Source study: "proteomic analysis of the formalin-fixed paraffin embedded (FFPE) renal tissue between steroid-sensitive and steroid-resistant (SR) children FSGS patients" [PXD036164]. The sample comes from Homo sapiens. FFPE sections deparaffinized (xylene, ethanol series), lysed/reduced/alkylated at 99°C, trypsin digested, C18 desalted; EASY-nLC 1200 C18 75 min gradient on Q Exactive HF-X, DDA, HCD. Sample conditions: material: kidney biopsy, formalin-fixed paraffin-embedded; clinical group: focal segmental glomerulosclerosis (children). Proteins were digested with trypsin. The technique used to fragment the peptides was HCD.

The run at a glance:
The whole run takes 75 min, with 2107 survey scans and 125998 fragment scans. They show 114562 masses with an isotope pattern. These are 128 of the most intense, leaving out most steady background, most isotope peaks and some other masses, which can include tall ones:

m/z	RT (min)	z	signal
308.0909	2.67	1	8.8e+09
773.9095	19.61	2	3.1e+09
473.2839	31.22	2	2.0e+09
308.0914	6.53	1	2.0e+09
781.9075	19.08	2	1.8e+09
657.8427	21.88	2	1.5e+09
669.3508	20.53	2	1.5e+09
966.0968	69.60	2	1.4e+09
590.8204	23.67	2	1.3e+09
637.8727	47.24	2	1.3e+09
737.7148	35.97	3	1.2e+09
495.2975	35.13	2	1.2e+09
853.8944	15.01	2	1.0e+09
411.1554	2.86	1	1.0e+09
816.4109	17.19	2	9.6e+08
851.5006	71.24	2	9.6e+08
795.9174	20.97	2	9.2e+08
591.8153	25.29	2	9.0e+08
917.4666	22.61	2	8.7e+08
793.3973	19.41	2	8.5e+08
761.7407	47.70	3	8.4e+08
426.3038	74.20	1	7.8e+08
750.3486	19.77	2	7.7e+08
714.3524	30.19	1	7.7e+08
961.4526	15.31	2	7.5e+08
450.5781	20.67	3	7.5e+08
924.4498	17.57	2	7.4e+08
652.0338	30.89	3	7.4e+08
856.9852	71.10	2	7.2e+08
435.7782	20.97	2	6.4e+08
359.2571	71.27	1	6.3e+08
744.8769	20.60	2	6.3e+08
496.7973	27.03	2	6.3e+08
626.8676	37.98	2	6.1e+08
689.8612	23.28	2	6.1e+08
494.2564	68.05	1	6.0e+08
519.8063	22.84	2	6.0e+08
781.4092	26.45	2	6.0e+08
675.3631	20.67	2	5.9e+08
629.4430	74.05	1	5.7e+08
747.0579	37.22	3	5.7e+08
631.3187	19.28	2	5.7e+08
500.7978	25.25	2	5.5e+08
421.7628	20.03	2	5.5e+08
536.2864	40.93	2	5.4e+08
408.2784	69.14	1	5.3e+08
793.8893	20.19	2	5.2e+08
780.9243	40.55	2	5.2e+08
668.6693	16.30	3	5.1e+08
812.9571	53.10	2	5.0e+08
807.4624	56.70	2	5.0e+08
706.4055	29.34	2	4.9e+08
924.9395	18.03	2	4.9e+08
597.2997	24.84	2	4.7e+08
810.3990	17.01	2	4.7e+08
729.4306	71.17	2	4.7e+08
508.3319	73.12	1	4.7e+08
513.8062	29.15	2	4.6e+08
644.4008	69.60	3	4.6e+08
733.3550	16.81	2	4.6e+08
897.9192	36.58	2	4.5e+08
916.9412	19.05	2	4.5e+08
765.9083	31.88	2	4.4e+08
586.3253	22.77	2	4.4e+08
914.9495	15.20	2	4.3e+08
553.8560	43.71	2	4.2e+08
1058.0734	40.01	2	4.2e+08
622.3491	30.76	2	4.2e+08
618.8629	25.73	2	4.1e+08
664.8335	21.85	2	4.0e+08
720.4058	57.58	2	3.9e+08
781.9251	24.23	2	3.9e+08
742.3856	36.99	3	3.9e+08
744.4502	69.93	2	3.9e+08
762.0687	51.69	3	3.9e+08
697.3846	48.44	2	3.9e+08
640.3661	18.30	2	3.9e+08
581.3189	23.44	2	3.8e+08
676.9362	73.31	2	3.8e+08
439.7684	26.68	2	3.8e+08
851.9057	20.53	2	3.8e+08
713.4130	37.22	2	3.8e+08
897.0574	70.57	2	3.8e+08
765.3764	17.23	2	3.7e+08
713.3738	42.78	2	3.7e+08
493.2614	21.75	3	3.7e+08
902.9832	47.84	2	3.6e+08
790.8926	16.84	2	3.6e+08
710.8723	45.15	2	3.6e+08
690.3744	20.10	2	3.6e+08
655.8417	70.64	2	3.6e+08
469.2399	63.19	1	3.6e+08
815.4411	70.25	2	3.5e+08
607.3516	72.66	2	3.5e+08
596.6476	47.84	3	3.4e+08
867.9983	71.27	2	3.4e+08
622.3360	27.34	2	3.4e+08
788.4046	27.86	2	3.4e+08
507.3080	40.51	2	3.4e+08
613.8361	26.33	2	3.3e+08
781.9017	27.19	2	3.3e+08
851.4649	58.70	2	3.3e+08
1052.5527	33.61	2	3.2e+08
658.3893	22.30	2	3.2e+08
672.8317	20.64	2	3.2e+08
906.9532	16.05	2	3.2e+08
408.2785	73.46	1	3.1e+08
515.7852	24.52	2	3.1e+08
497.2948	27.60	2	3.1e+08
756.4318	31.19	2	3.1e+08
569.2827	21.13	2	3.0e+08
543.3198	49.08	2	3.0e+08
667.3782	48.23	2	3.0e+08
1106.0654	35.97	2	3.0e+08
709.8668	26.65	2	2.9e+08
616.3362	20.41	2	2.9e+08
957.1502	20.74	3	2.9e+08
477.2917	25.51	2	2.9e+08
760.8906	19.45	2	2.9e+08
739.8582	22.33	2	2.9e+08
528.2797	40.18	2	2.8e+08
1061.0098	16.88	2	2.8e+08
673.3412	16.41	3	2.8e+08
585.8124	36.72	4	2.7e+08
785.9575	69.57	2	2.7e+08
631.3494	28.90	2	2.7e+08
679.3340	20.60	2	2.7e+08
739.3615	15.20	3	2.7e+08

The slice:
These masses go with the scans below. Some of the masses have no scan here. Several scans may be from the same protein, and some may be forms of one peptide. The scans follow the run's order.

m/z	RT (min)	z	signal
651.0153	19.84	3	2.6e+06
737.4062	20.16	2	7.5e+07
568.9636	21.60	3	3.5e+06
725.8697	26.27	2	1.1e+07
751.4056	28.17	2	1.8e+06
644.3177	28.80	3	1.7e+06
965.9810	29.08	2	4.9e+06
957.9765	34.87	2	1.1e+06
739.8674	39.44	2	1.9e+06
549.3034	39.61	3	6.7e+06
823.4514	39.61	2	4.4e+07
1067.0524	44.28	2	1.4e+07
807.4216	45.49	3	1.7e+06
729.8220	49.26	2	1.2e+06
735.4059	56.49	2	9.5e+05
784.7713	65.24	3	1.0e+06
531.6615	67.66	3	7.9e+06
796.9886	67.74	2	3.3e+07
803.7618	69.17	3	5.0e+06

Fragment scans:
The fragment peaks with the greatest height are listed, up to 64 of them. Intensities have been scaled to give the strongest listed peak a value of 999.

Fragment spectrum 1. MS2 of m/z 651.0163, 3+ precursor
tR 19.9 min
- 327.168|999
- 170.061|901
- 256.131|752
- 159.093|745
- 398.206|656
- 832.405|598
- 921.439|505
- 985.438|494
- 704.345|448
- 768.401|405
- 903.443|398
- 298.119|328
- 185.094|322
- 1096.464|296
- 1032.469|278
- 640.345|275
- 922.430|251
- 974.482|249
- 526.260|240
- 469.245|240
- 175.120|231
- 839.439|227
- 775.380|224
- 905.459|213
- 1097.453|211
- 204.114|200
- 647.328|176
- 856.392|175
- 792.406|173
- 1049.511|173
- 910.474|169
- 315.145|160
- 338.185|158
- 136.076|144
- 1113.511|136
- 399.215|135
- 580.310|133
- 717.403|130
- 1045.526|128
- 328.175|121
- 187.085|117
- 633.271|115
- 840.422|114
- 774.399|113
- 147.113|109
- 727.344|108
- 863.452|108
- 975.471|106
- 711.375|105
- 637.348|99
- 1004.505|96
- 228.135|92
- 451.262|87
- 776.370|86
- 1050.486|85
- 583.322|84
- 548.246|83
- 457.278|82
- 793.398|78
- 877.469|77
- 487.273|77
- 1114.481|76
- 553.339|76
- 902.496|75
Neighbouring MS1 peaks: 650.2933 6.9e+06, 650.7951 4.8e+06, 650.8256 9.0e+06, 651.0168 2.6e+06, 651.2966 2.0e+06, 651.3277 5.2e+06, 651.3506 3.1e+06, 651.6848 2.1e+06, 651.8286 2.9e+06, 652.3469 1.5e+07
Peptide: unknown

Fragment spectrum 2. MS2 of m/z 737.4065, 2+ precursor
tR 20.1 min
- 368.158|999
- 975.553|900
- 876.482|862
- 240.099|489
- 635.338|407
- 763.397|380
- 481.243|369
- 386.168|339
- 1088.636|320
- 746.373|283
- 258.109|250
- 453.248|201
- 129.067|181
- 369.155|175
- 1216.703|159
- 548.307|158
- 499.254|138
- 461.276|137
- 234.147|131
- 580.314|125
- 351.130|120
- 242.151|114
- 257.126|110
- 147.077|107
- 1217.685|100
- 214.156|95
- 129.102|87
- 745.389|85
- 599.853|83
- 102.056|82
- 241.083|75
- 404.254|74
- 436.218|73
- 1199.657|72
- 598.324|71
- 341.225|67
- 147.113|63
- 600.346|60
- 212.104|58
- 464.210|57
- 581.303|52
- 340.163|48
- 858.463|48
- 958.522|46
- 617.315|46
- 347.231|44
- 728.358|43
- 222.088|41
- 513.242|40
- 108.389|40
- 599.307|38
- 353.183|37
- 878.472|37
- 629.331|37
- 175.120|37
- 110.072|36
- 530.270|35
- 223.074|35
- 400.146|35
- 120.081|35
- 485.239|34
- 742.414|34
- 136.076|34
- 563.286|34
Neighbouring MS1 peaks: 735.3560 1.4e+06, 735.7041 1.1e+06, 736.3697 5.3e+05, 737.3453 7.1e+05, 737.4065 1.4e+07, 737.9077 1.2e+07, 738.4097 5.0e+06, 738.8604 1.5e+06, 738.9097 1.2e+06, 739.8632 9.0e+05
Peptide: EQQIVIQSSGGLSK
How sure: very high, 99%
Assigned peaks: [(102.06, "a1"), (129.10, "y1-H2O"), (147.11, "y1"), (214.16, "internal QI-CO"), (234.15, "y2"), (240.10, "b2-H2O"), (241.08, "b2-NH3"), (242.15, "internal QI"), (257.13, "internal QQ"), (258.11, "b2"), (347.23, "y3"), (368.16, "b3-H2O"), (386.17, "b3"), (404.25, "y4"), (461.28, "y5"), (481.24, "b4-H2O"), (499.25, "b4"), (548.31, "y6"), (580.31, "b5-H2O"), (581.30, "b5-NH3"), (598.32, "b5"), (599.85, "y12-H2O²⁺"), (600.35, "y12-NH3²⁺"), (635.34, "y7"), (745.39, "y8-H2O"), (746.37, "y8-NH3"), (763.40, "y8"), (858.46, "y9-H2O"), (876.48, "y9"), (958.52, "y10-NH3"), (975.55, "y10"), (1088.64, "y11"), (1199.66, "y12-NH3"), (1216.70, "y12")]

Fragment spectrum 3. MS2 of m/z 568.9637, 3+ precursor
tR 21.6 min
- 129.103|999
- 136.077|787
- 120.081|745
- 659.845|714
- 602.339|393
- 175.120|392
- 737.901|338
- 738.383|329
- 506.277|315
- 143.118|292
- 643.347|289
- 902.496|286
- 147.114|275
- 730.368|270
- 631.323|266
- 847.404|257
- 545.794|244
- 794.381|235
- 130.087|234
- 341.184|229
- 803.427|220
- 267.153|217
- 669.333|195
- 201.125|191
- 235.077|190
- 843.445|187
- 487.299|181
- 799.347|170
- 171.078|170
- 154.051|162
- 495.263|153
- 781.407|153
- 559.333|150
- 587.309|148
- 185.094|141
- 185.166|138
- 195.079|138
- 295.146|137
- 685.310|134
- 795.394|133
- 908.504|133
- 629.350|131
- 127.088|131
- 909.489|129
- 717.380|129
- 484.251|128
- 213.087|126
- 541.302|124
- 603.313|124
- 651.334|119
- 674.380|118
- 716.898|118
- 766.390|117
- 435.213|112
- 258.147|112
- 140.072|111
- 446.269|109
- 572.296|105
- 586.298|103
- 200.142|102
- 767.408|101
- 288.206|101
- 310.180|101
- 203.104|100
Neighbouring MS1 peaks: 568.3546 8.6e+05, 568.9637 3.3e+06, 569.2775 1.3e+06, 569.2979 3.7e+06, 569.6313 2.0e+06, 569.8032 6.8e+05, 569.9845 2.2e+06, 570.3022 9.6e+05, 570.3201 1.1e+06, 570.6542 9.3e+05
Peptide: ETGVDLTK[Methyl]DNMALQR
How sure: high, 85%
Also possible: something else (very low, 15%)
Assigned peaks: [(175.12, "y1"), (203.10, "a2"), (213.09, "b2-H2O"), (258.15, "internal TGV"), (487.30, "y4"), (495.26, "y8²⁺"), (545.79, "y9²⁺"), (602.34, "y10²⁺"), (651.33, "y11-NH3²⁺"), (659.85, "y11²⁺"), (737.90, "y13²⁺"), (847.40, "y7")]

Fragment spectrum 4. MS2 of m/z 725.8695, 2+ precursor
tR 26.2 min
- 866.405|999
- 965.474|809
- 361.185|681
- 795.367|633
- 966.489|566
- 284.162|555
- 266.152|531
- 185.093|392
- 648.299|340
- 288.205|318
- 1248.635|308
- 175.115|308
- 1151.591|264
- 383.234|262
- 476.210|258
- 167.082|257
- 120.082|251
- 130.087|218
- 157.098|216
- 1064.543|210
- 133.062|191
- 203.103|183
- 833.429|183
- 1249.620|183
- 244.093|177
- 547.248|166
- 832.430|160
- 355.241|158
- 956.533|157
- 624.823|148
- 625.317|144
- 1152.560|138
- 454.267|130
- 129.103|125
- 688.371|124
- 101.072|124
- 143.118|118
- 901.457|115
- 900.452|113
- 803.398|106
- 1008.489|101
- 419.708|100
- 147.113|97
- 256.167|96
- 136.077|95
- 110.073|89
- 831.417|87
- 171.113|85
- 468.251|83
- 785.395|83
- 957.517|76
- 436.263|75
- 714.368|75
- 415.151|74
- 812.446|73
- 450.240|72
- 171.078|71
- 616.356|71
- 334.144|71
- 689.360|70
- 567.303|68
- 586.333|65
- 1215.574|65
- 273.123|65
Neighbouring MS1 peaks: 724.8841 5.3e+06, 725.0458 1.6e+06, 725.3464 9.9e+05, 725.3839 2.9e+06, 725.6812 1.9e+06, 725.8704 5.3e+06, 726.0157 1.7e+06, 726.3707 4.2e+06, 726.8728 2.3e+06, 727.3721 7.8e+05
Peptide: TTPSVVAFTADGER
How sure: very high, 99%
Assigned peaks: [(120.08, "imm. F"), (143.12, "internal VA-CO"), (171.11, "internal VA"), (185.09, "b2-H2O"), (203.10, "b2"), (244.09, "internal ADG"), (266.15, "internal PSV-H2O"), (284.16, "internal PSV"), (361.19, "y3"), (454.27, "internal PSVVA"), (468.25, "b5-H2O"), (476.21, "y4"), (547.25, "y5"), (624.82, "y12²⁺"), (648.30, "y6"), (795.37, "y7"), (866.41, "y8"), (957.52, "b10-H2O"), (965.47, "y9"), (1064.54, "y10"), (1248.64, "y12")]

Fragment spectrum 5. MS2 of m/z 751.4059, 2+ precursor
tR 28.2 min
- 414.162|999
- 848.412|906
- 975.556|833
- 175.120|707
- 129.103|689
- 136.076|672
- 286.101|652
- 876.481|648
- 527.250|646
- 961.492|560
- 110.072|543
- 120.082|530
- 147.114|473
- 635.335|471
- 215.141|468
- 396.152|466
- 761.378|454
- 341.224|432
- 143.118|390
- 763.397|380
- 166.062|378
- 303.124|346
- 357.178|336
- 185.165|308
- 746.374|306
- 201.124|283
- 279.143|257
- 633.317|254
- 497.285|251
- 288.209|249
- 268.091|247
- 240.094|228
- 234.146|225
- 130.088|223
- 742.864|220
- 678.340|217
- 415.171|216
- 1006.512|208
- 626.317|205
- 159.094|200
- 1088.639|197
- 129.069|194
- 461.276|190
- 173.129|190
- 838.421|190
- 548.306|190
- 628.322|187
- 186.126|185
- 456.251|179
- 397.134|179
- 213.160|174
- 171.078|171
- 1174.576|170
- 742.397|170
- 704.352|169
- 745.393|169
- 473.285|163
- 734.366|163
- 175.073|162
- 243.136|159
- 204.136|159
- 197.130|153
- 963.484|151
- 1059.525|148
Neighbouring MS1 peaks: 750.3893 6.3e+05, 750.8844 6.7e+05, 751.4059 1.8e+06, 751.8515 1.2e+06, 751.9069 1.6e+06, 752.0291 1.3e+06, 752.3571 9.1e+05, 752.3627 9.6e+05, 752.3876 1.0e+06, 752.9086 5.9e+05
Against scan 2, this peptide measures about 28.00 Da heavier. The peaks in common include scan 2's y2, y5, y6, y7, y8, y9, y10 and y11. Moved by the same mass: that scan's b2 to 286.10, b3 to 414.16, b4 to 527.25, b5 to 626.32.
Peptide: [Formyl]-EQQIVIQSSGGLSK
How sure: high, 90%
Assigned peaks: [(129.10, "y1-H2O"), (130.09, "y1-NH3"), (147.11, "y1"), (234.15, "y2"), (268.09, "b2-H2O"), (286.10, "b2"), (396.15, "b3-H2O"), (397.13, "b3-NH3"), (414.16, "b3"), (461.28, "y5"), (527.25, "b4"), (548.31, "y6"), (626.32, "b5"), (635.34, "y7"), (742.40, "precursor-H2O²⁺"), (745.39, "y8-H2O"), (746.37, "y8-NH3"), (763.40, "y8"), (876.48, "y9"), (975.56, "y10"), (1088.64, "y11")]

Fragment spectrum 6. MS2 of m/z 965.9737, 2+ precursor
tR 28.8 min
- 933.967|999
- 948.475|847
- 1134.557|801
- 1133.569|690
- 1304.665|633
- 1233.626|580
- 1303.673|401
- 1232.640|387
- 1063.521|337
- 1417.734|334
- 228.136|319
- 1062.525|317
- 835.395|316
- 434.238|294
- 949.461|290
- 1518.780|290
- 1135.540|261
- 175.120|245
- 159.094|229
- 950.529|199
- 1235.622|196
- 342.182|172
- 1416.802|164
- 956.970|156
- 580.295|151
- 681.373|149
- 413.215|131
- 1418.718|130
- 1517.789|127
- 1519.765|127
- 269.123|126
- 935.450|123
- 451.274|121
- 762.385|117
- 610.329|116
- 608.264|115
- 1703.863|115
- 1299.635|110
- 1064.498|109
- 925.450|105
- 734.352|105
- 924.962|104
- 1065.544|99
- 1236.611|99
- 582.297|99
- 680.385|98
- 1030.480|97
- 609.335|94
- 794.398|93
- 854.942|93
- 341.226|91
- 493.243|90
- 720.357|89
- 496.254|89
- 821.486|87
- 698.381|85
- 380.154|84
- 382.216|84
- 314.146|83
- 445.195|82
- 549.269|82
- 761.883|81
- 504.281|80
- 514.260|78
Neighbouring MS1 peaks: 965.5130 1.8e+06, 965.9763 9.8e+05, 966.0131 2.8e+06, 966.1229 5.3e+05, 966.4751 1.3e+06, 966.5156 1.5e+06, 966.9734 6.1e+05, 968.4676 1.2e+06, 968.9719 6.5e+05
Peptide: ASWSSLSM[Oxidation]DEK[Methyl]VELYR
How sure: very low, 30%
Also possible: ASWSSLSM[Oxidation]DEKVE[Methyl]LYR (very low, 10%); something else (low, 60%)
The doubt is over which residue is modified.
Assigned peaks for the first candidate: [(159.09, "imm. W"), (175.12, "y1"), (434.24, "y3-NH3"), (451.27, "y3"), (821.49, "y6"), (933.97, "precursor-CH4SO²⁺"), (950.53, "y7"), (956.97, "precursor-H2O²⁺"), (1065.54, "y8"), (1235.62, "y10-CH4SO"), (1299.64, "y10")]

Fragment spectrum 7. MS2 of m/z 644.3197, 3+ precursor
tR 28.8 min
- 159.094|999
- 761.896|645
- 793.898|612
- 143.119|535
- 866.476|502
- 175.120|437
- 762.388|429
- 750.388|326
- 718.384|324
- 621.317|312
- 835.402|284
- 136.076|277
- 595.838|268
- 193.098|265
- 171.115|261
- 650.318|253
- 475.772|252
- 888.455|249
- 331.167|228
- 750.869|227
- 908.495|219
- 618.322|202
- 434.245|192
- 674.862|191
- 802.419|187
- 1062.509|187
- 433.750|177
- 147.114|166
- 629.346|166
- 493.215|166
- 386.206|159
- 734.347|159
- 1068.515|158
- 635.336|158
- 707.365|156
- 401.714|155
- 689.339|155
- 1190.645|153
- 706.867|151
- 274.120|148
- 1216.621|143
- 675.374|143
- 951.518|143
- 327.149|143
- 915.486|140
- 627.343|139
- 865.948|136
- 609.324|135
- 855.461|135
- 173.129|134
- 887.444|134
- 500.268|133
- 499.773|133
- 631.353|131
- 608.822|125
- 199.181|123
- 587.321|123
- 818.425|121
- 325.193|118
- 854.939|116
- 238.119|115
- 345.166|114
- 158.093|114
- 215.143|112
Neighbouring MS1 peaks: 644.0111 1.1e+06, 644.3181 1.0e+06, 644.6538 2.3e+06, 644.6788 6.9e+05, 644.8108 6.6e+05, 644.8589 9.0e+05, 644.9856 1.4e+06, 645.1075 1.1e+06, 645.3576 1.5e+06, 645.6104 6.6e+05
Peptide: ASWSSLSM[Oxidation]DEK[Methyl]VELYR
How sure: very low, 20%
Also possible: ASWSSLSM[Oxidation]DE[Methyl]KVELYR (very low, 10%); ASWSSLSM[Oxidation]DEKVE[Methyl]LYR (very low, 5%); something else (moderate, 65%)
The doubt is over which residue is modified.
Assigned peaks for the first candidate: [(136.08, "imm. Y"), (158.09, "y1-NH3"), (159.09, "imm. W"), (175.12, "y1"), (327.15, "b3-H2O"), (434.25, "y3-NH3"), (475.77, "y7²⁺"), (618.32, "y10-CH4SO²⁺"), (650.32, "y10²⁺"), (674.86, "y11-CH4SO²⁺"), (706.87, "y11²⁺"), (707.37, "y11²⁺ M+1"), (718.38, "y12-CH4SO²⁺"), (750.39, "y12²⁺"), (761.90, "y13-CH4SO²⁺"), (793.90, "y13²⁺")]

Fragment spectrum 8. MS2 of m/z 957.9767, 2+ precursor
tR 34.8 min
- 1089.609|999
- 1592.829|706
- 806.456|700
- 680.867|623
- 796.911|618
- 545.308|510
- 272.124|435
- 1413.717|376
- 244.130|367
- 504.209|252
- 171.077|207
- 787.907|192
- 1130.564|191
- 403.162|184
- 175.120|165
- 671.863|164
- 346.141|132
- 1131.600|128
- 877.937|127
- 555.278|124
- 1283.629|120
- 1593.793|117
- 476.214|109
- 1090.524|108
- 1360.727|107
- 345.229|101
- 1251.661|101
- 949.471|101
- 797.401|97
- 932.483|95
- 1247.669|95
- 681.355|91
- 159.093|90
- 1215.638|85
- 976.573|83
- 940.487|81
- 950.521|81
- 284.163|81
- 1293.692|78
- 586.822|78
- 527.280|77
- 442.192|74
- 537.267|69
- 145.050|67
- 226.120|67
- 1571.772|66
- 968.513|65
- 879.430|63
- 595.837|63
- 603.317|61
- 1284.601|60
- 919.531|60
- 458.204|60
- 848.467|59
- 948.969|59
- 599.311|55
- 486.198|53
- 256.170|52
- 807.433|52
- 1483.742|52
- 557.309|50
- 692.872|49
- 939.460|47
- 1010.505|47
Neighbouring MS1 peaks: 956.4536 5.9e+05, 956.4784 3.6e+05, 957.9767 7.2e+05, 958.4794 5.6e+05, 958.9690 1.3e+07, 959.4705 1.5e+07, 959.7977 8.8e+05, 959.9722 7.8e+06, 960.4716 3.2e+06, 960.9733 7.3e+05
Peptide: ASWSSLSMDEK[Methyl]VELYR
How sure: very low, 20%
Also possible: ASWSSLSMDE[Methyl]KVELYR (very low, 5%); ASWSSLSMDEKVE[Methyl]LYR (very low, 5%); QPVGRFFGNSWAETYR (very low, 5%); something else (moderate, 65%)
Assigned peaks for the first candidate: [(159.09, "imm. W"), (175.12, "y1"), (948.97, "precursor-H2O²⁺"), (949.47, "precursor-NH3²⁺"), (950.52, "y7"), (1283.63, "y10"), (1483.74, "y12")]

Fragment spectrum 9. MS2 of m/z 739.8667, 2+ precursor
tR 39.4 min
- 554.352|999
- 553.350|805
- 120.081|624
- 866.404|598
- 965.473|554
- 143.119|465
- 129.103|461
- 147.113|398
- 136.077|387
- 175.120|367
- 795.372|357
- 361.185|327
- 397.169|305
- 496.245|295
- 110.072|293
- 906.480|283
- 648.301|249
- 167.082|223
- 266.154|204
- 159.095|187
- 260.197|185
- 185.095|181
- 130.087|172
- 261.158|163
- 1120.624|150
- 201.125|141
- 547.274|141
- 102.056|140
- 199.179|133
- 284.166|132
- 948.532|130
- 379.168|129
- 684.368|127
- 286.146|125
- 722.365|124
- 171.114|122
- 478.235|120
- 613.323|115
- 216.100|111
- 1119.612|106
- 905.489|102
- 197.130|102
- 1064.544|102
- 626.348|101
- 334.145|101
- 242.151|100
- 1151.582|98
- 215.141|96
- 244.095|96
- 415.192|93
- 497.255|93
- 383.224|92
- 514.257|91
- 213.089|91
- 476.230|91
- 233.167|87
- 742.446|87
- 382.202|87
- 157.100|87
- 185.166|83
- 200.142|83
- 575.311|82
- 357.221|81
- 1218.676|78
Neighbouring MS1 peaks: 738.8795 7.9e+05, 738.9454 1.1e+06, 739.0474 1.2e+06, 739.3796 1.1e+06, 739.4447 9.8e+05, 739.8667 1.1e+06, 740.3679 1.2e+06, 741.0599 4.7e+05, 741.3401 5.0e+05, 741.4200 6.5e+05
Against scan 4, the neutral mass is about 27.99 Da heavier. Shared peaks include scan 4's y3, y6, y7, y8, y9 and y10.
Peptide: [Formyl]-TTPSVVAFTADGER
How sure: high, 85%
Also possible: something else (very low, 15%)
Assigned peaks: [(102.06, "a1"), (120.08, "imm. F"), (175.12, "y1"), (213.09, "b2-H2O"), (244.10, "internal ADG"), (361.19, "y3"), (397.17, "b4-H2O"), (415.19, "b4"), (496.25, "b5-H2O"), (514.26, "b5"), (613.32, "b6"), (648.30, "y6"), (684.37, "b7"), (795.37, "y7"), (866.40, "y8"), (965.47, "y9"), (1064.54, "y10"), (1151.58, "y11")]

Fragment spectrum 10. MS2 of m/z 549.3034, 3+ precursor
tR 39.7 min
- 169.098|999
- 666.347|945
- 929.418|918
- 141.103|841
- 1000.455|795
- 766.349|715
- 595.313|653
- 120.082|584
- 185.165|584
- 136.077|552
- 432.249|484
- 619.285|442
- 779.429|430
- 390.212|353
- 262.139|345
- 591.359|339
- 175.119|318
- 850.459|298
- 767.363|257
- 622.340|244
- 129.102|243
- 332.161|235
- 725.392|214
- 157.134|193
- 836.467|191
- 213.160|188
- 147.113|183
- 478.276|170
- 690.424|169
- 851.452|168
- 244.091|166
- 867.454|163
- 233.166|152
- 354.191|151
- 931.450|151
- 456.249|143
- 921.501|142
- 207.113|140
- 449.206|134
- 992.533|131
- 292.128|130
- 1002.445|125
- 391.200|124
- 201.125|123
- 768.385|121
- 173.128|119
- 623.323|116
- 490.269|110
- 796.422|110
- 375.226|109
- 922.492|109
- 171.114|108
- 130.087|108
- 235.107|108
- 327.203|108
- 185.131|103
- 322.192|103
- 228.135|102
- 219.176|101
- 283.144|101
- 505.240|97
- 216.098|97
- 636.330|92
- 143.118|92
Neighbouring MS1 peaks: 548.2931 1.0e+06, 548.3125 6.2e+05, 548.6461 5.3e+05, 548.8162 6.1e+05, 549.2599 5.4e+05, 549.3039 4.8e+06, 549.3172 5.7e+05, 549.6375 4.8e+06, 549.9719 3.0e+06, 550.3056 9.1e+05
Peptide: VINEPTAAALAYGLDK
How sure: very high, 99%
Assigned peaks: [(129.10, "y1-H2O"), (130.09, "y1-NH3"), (136.08, "imm. Y"), (147.11, "y1"), (185.17, "a2"), (213.16, "b2"), (262.14, "y2"), (292.13, "internal AYG"), (327.20, "b3"), (375.23, "y3"), (390.21, "y7²⁺"), (432.25, "y4"), (449.21, "internal YGLD"), (456.25, "b4"), (595.31, "y5"), (636.33, "b6-H2O"), (666.35, "y6"), (725.39, "b7"), (779.43, "y7"), (796.42, "b8"), (850.46, "y8"), (867.45, "b9"), (921.50, "y9"), (992.53, "y10")]

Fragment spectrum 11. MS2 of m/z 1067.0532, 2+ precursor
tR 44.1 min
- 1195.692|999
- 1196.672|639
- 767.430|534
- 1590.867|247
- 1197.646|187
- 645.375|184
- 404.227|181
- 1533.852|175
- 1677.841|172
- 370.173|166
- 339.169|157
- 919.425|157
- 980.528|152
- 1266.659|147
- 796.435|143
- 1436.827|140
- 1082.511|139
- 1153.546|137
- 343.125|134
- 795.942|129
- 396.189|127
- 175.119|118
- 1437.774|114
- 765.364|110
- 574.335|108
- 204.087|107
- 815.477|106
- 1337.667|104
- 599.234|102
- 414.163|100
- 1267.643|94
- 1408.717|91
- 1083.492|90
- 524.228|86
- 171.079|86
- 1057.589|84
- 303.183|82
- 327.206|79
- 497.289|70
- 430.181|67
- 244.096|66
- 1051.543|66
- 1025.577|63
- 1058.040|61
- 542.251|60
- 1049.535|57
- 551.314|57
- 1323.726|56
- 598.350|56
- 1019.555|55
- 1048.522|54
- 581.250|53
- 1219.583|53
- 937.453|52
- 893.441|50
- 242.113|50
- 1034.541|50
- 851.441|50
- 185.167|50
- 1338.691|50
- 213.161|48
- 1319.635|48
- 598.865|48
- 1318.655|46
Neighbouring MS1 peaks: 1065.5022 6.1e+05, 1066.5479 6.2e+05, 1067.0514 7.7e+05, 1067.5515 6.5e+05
Peptide: VINEPTAAALAYGLDKSEDK[Formyl]
How sure: very low, 25%
Also possible: VINEPTAAALAYGLDK[Formyl]SEDK (very low, 10%); something else (moderate, 65%)
The doubt is over which residue is modified.
Assigned peaks for the first candidate: [(185.17, "a2"), (213.16, "b2"), (327.21, "b3"), (796.44, "b8"), (919.43, "y8"), (980.53, "b10"), (1034.54, "b11-NH3"), (1058.04, "precursor-H2O²⁺"), (1082.51, "y9"), (1153.55, "y10"), (1197.65, "b12-NH3"), (1319.64, "y12-H2O"), (1337.67, "y12"), (1408.72, "y13"), (1677.84, "y16")]

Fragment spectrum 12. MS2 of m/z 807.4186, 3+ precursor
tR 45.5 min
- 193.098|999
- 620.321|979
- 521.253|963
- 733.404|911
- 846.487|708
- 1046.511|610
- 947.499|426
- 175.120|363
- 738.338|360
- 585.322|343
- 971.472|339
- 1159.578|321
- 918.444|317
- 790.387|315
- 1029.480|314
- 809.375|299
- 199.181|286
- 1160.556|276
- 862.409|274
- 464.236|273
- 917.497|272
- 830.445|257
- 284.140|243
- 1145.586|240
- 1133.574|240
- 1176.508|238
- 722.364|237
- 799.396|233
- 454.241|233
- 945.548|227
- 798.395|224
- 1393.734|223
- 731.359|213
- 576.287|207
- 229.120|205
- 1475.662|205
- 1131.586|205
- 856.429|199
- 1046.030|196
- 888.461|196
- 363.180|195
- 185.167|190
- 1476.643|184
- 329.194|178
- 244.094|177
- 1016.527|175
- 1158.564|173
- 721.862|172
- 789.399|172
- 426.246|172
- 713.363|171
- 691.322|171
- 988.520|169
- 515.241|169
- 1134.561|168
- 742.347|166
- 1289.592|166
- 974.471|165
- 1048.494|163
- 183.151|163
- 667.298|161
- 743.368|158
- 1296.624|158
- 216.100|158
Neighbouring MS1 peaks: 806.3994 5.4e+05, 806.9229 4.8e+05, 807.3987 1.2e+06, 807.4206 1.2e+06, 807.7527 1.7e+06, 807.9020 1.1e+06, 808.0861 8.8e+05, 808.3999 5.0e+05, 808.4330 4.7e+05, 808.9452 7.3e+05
Peptide: AMQDAEVSK[Methyl]SDIGEVILVGGMTR
How sure: very low, 20%
Also possible: AMQDAE[Methyl]VSKSDIGEVILVGGMTR (very low, 5%); AMQDAEVSKSD[Methyl]IGEVILVGGMTR (very low, 5%); AMQD[Methyl]AEVSKSDIGEVILVGGMTR (very low, 5%); something else (moderate, 65%)
The doubt is over which residue is modified.
Assigned peaks for the first candidate: [(175.12, "y1"), (464.24, "y4"), (521.25, "y5"), (620.32, "y6"), (733.40, "y7"), (738.34, "b14²⁺"), (846.49, "y8"), (945.55, "y9"), (974.47, "b9"), (1176.51, "b11"), (1289.59, "b12"), (1475.66, "b14")]

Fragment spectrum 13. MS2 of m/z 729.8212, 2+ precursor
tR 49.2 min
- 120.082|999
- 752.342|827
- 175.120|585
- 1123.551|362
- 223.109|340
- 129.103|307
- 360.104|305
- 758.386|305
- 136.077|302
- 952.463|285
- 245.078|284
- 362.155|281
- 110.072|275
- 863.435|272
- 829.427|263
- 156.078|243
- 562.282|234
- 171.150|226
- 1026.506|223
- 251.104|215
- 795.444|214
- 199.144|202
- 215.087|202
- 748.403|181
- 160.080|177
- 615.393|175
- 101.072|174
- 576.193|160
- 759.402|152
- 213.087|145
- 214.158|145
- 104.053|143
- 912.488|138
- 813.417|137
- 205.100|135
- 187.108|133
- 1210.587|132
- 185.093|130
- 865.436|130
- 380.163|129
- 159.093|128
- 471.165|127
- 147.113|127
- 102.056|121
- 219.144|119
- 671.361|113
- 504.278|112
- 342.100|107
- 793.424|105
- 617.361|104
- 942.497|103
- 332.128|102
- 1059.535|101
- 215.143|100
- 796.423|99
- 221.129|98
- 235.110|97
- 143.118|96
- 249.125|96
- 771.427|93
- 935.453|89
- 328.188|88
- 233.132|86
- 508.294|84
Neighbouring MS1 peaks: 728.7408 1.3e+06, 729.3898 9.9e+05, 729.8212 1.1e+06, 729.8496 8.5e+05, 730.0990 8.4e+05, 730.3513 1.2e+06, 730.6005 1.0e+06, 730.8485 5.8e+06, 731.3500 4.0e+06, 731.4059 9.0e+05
Peptide: [Formyl]-SEDFSLPAYMDR
How sure: moderate, 80%
Also possible: S[Formyl]EDFSLPAYMDR (very low, 5%); something else (very low, 15%)
The doubt is over which residue is modified.
Assigned peaks for the first candidate: [(102.06, "imm. E"), (104.05, "imm. M"), (120.08, "imm. F"), (136.08, "imm. Y"), (175.12, "y1"), (245.08, "b2"), (342.10, "b3-H2O"), (360.10, "b3"), (576.19, "b5-H2O"), (752.34, "y6"), (865.44, "y7"), (952.46, "y8")]

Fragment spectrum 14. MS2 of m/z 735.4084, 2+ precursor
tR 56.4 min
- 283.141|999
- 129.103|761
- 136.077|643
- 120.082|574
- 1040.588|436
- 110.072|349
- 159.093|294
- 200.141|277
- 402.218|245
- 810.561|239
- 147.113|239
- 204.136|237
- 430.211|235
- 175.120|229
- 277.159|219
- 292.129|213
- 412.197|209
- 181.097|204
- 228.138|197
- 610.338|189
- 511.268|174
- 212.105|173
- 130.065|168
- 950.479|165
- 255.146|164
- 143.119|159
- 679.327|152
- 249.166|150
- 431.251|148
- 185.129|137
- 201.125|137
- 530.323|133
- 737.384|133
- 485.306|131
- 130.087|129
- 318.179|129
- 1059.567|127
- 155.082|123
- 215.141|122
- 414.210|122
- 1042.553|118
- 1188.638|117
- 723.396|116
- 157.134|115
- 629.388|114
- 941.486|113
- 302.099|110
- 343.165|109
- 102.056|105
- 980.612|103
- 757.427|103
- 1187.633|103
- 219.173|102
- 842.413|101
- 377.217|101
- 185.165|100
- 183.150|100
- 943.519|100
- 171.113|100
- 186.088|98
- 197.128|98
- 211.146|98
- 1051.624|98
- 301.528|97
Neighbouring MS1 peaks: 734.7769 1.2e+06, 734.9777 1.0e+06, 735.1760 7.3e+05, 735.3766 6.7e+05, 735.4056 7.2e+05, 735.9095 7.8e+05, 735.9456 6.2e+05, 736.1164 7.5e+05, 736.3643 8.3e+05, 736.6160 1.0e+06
Peptide: PGQFPWQVVLNGK
How sure: very high, 99%
Assigned peaks: [(120.08, "imm. F"), (129.10, "y1-H2O"), (130.09, "y1-NH3"), (147.11, "y1"), (155.08, "b2"), (159.09, "imm. W"), (204.14, "y2"), (255.15, "a3"), (283.14, "b3"), (318.18, "y3"), (402.22, "a4"), (412.20, "b4-H2O"), (430.21, "b4"), (511.27, "internal PWQV"), (530.32, "y5"), (610.34, "internal PWQVV"), (629.39, "y6"), (943.52, "y8"), (1040.59, "y9")]

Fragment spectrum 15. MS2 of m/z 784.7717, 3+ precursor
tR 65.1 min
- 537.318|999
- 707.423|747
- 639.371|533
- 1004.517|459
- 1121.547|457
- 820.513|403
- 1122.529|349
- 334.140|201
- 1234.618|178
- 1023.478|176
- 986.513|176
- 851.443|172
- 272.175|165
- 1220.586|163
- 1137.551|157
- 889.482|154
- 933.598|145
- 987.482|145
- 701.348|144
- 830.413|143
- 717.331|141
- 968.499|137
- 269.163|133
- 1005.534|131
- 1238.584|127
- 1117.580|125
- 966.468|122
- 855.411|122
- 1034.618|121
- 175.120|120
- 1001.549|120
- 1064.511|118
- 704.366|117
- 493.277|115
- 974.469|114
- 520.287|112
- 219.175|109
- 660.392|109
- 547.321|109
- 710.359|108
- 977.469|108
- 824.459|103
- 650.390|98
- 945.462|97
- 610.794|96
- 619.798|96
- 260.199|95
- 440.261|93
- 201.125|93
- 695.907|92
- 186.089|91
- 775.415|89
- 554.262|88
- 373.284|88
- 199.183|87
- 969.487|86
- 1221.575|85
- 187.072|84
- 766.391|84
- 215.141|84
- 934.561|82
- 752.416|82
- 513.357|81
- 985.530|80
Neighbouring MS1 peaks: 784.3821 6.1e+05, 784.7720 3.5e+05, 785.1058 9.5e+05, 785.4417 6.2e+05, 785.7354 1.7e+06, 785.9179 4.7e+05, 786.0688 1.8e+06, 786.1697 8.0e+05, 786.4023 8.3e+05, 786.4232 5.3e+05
Peptide: unknown

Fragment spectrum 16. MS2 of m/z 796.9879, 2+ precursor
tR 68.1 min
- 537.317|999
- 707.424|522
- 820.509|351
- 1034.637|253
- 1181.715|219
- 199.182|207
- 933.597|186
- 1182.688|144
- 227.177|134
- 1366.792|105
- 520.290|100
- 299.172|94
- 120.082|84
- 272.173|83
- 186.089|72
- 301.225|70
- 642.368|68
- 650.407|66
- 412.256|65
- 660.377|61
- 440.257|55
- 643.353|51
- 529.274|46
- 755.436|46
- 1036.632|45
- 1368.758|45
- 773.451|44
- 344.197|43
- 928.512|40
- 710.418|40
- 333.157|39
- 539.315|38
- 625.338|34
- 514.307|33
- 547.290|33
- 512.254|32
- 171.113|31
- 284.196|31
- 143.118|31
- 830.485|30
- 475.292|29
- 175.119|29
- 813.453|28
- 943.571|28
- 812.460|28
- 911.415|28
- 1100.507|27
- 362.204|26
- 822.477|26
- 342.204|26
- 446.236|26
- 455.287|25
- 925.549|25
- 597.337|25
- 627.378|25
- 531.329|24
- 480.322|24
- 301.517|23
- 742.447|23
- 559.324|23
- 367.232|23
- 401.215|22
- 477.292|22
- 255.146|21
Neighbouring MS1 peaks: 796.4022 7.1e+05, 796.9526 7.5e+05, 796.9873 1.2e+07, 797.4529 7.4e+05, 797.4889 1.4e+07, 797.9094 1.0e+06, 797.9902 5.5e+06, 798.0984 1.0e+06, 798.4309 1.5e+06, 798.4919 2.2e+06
Peptide: LLGQFTLIGIPPAPR
How sure: very high, 99%
Assigned peaks: [(120.08, "imm. F"), (143.12, "internal LG-CO"), (171.11, "internal LG"), (175.12, "y1"), (186.09, "internal GQ"), (199.18, "a2"), (227.18, "b2"), (255.15, "y2-NH3"), (272.17, "y2"), (284.20, "b3"), (299.17, "internal LGQ"), (333.16, "internal GQF"), (412.26, "b4"), (440.26, "y4"), (475.29, "internal FTLI"), (520.29, "y5-NH3"), (531.33, "a5"), (537.32, "y5"), (559.32, "b5"), (642.37, "b6-H2O"), (643.35, "b6-NH3"), (650.41, "y6"), (660.38, "b6"), (707.42, "y7"), (755.44, "b7-H2O"), (773.45, "b7"), (820.51, "y8"), (925.55, "b9-H2O"), (933.60, "y9"), (943.57, "b9"), (1034.64, "y10"), (1181.72, "y11"), (1366.79, "y13")]

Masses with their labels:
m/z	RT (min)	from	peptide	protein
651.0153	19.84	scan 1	no label	-
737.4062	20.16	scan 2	EQQIVIQSSGGLSK	HSPA9
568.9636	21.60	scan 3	ETGVDLTK[Methyl]DNMALQR	HSPA9
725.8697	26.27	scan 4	TTPSVVAFTADGER	HSPA9
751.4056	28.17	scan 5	[Formyl]-EQQIVIQSSGGLSK	HSPA9
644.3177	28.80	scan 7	ASWSSLSM[Oxidation]DEK[Methyl]VELYR (only a guess)	COX4I1, if the peptide is right
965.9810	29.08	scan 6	ASWSSLSM[Oxidation]DEK[Methyl]VELYR (only a guess)	COX4I1, if the peptide is right
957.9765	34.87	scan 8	ASWSSLSMDEK[Methyl]VELYR (only a guess)	COX4I1, if the peptide is right
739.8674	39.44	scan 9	[Formyl]-TTPSVVAFTADGER	HSPA9
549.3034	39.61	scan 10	VINEPTAAALAYGLDK	HSPA9
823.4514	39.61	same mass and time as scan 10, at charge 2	VINEPTAAALAYGLDK	HSPA9
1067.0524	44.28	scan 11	VINEPTAAALAYGLDKSEDK[Formyl] (only a guess)	HSPA9, if the peptide is right
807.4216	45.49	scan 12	AMQDAEVSK[Methyl]SDIGEVILVGGMTR (only a guess)	HSPA9, if the peptide is right
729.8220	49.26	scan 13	[Formyl]-SEDFSLPAYMDR (site uncertain)	COX4I1
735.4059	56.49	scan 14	PGQFPWQVVLNGK	F9
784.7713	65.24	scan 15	no label	-
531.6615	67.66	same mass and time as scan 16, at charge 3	LLGQFTLIGIPPAPR	HSPA9
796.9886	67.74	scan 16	LLGQFTLIGIPPAPR	HSPA9
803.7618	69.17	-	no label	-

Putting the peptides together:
- Scans 2, 3, 4, 5, 9, 10 and 16: 5 peptides of Stress-70 protein, mitochondrial (HSPA9, P38646). These scans cover residues 86-99, 219-234, 293-307, 499-513 and 542-555 of its 679 residues. Scans 11 and 12 may belong here too.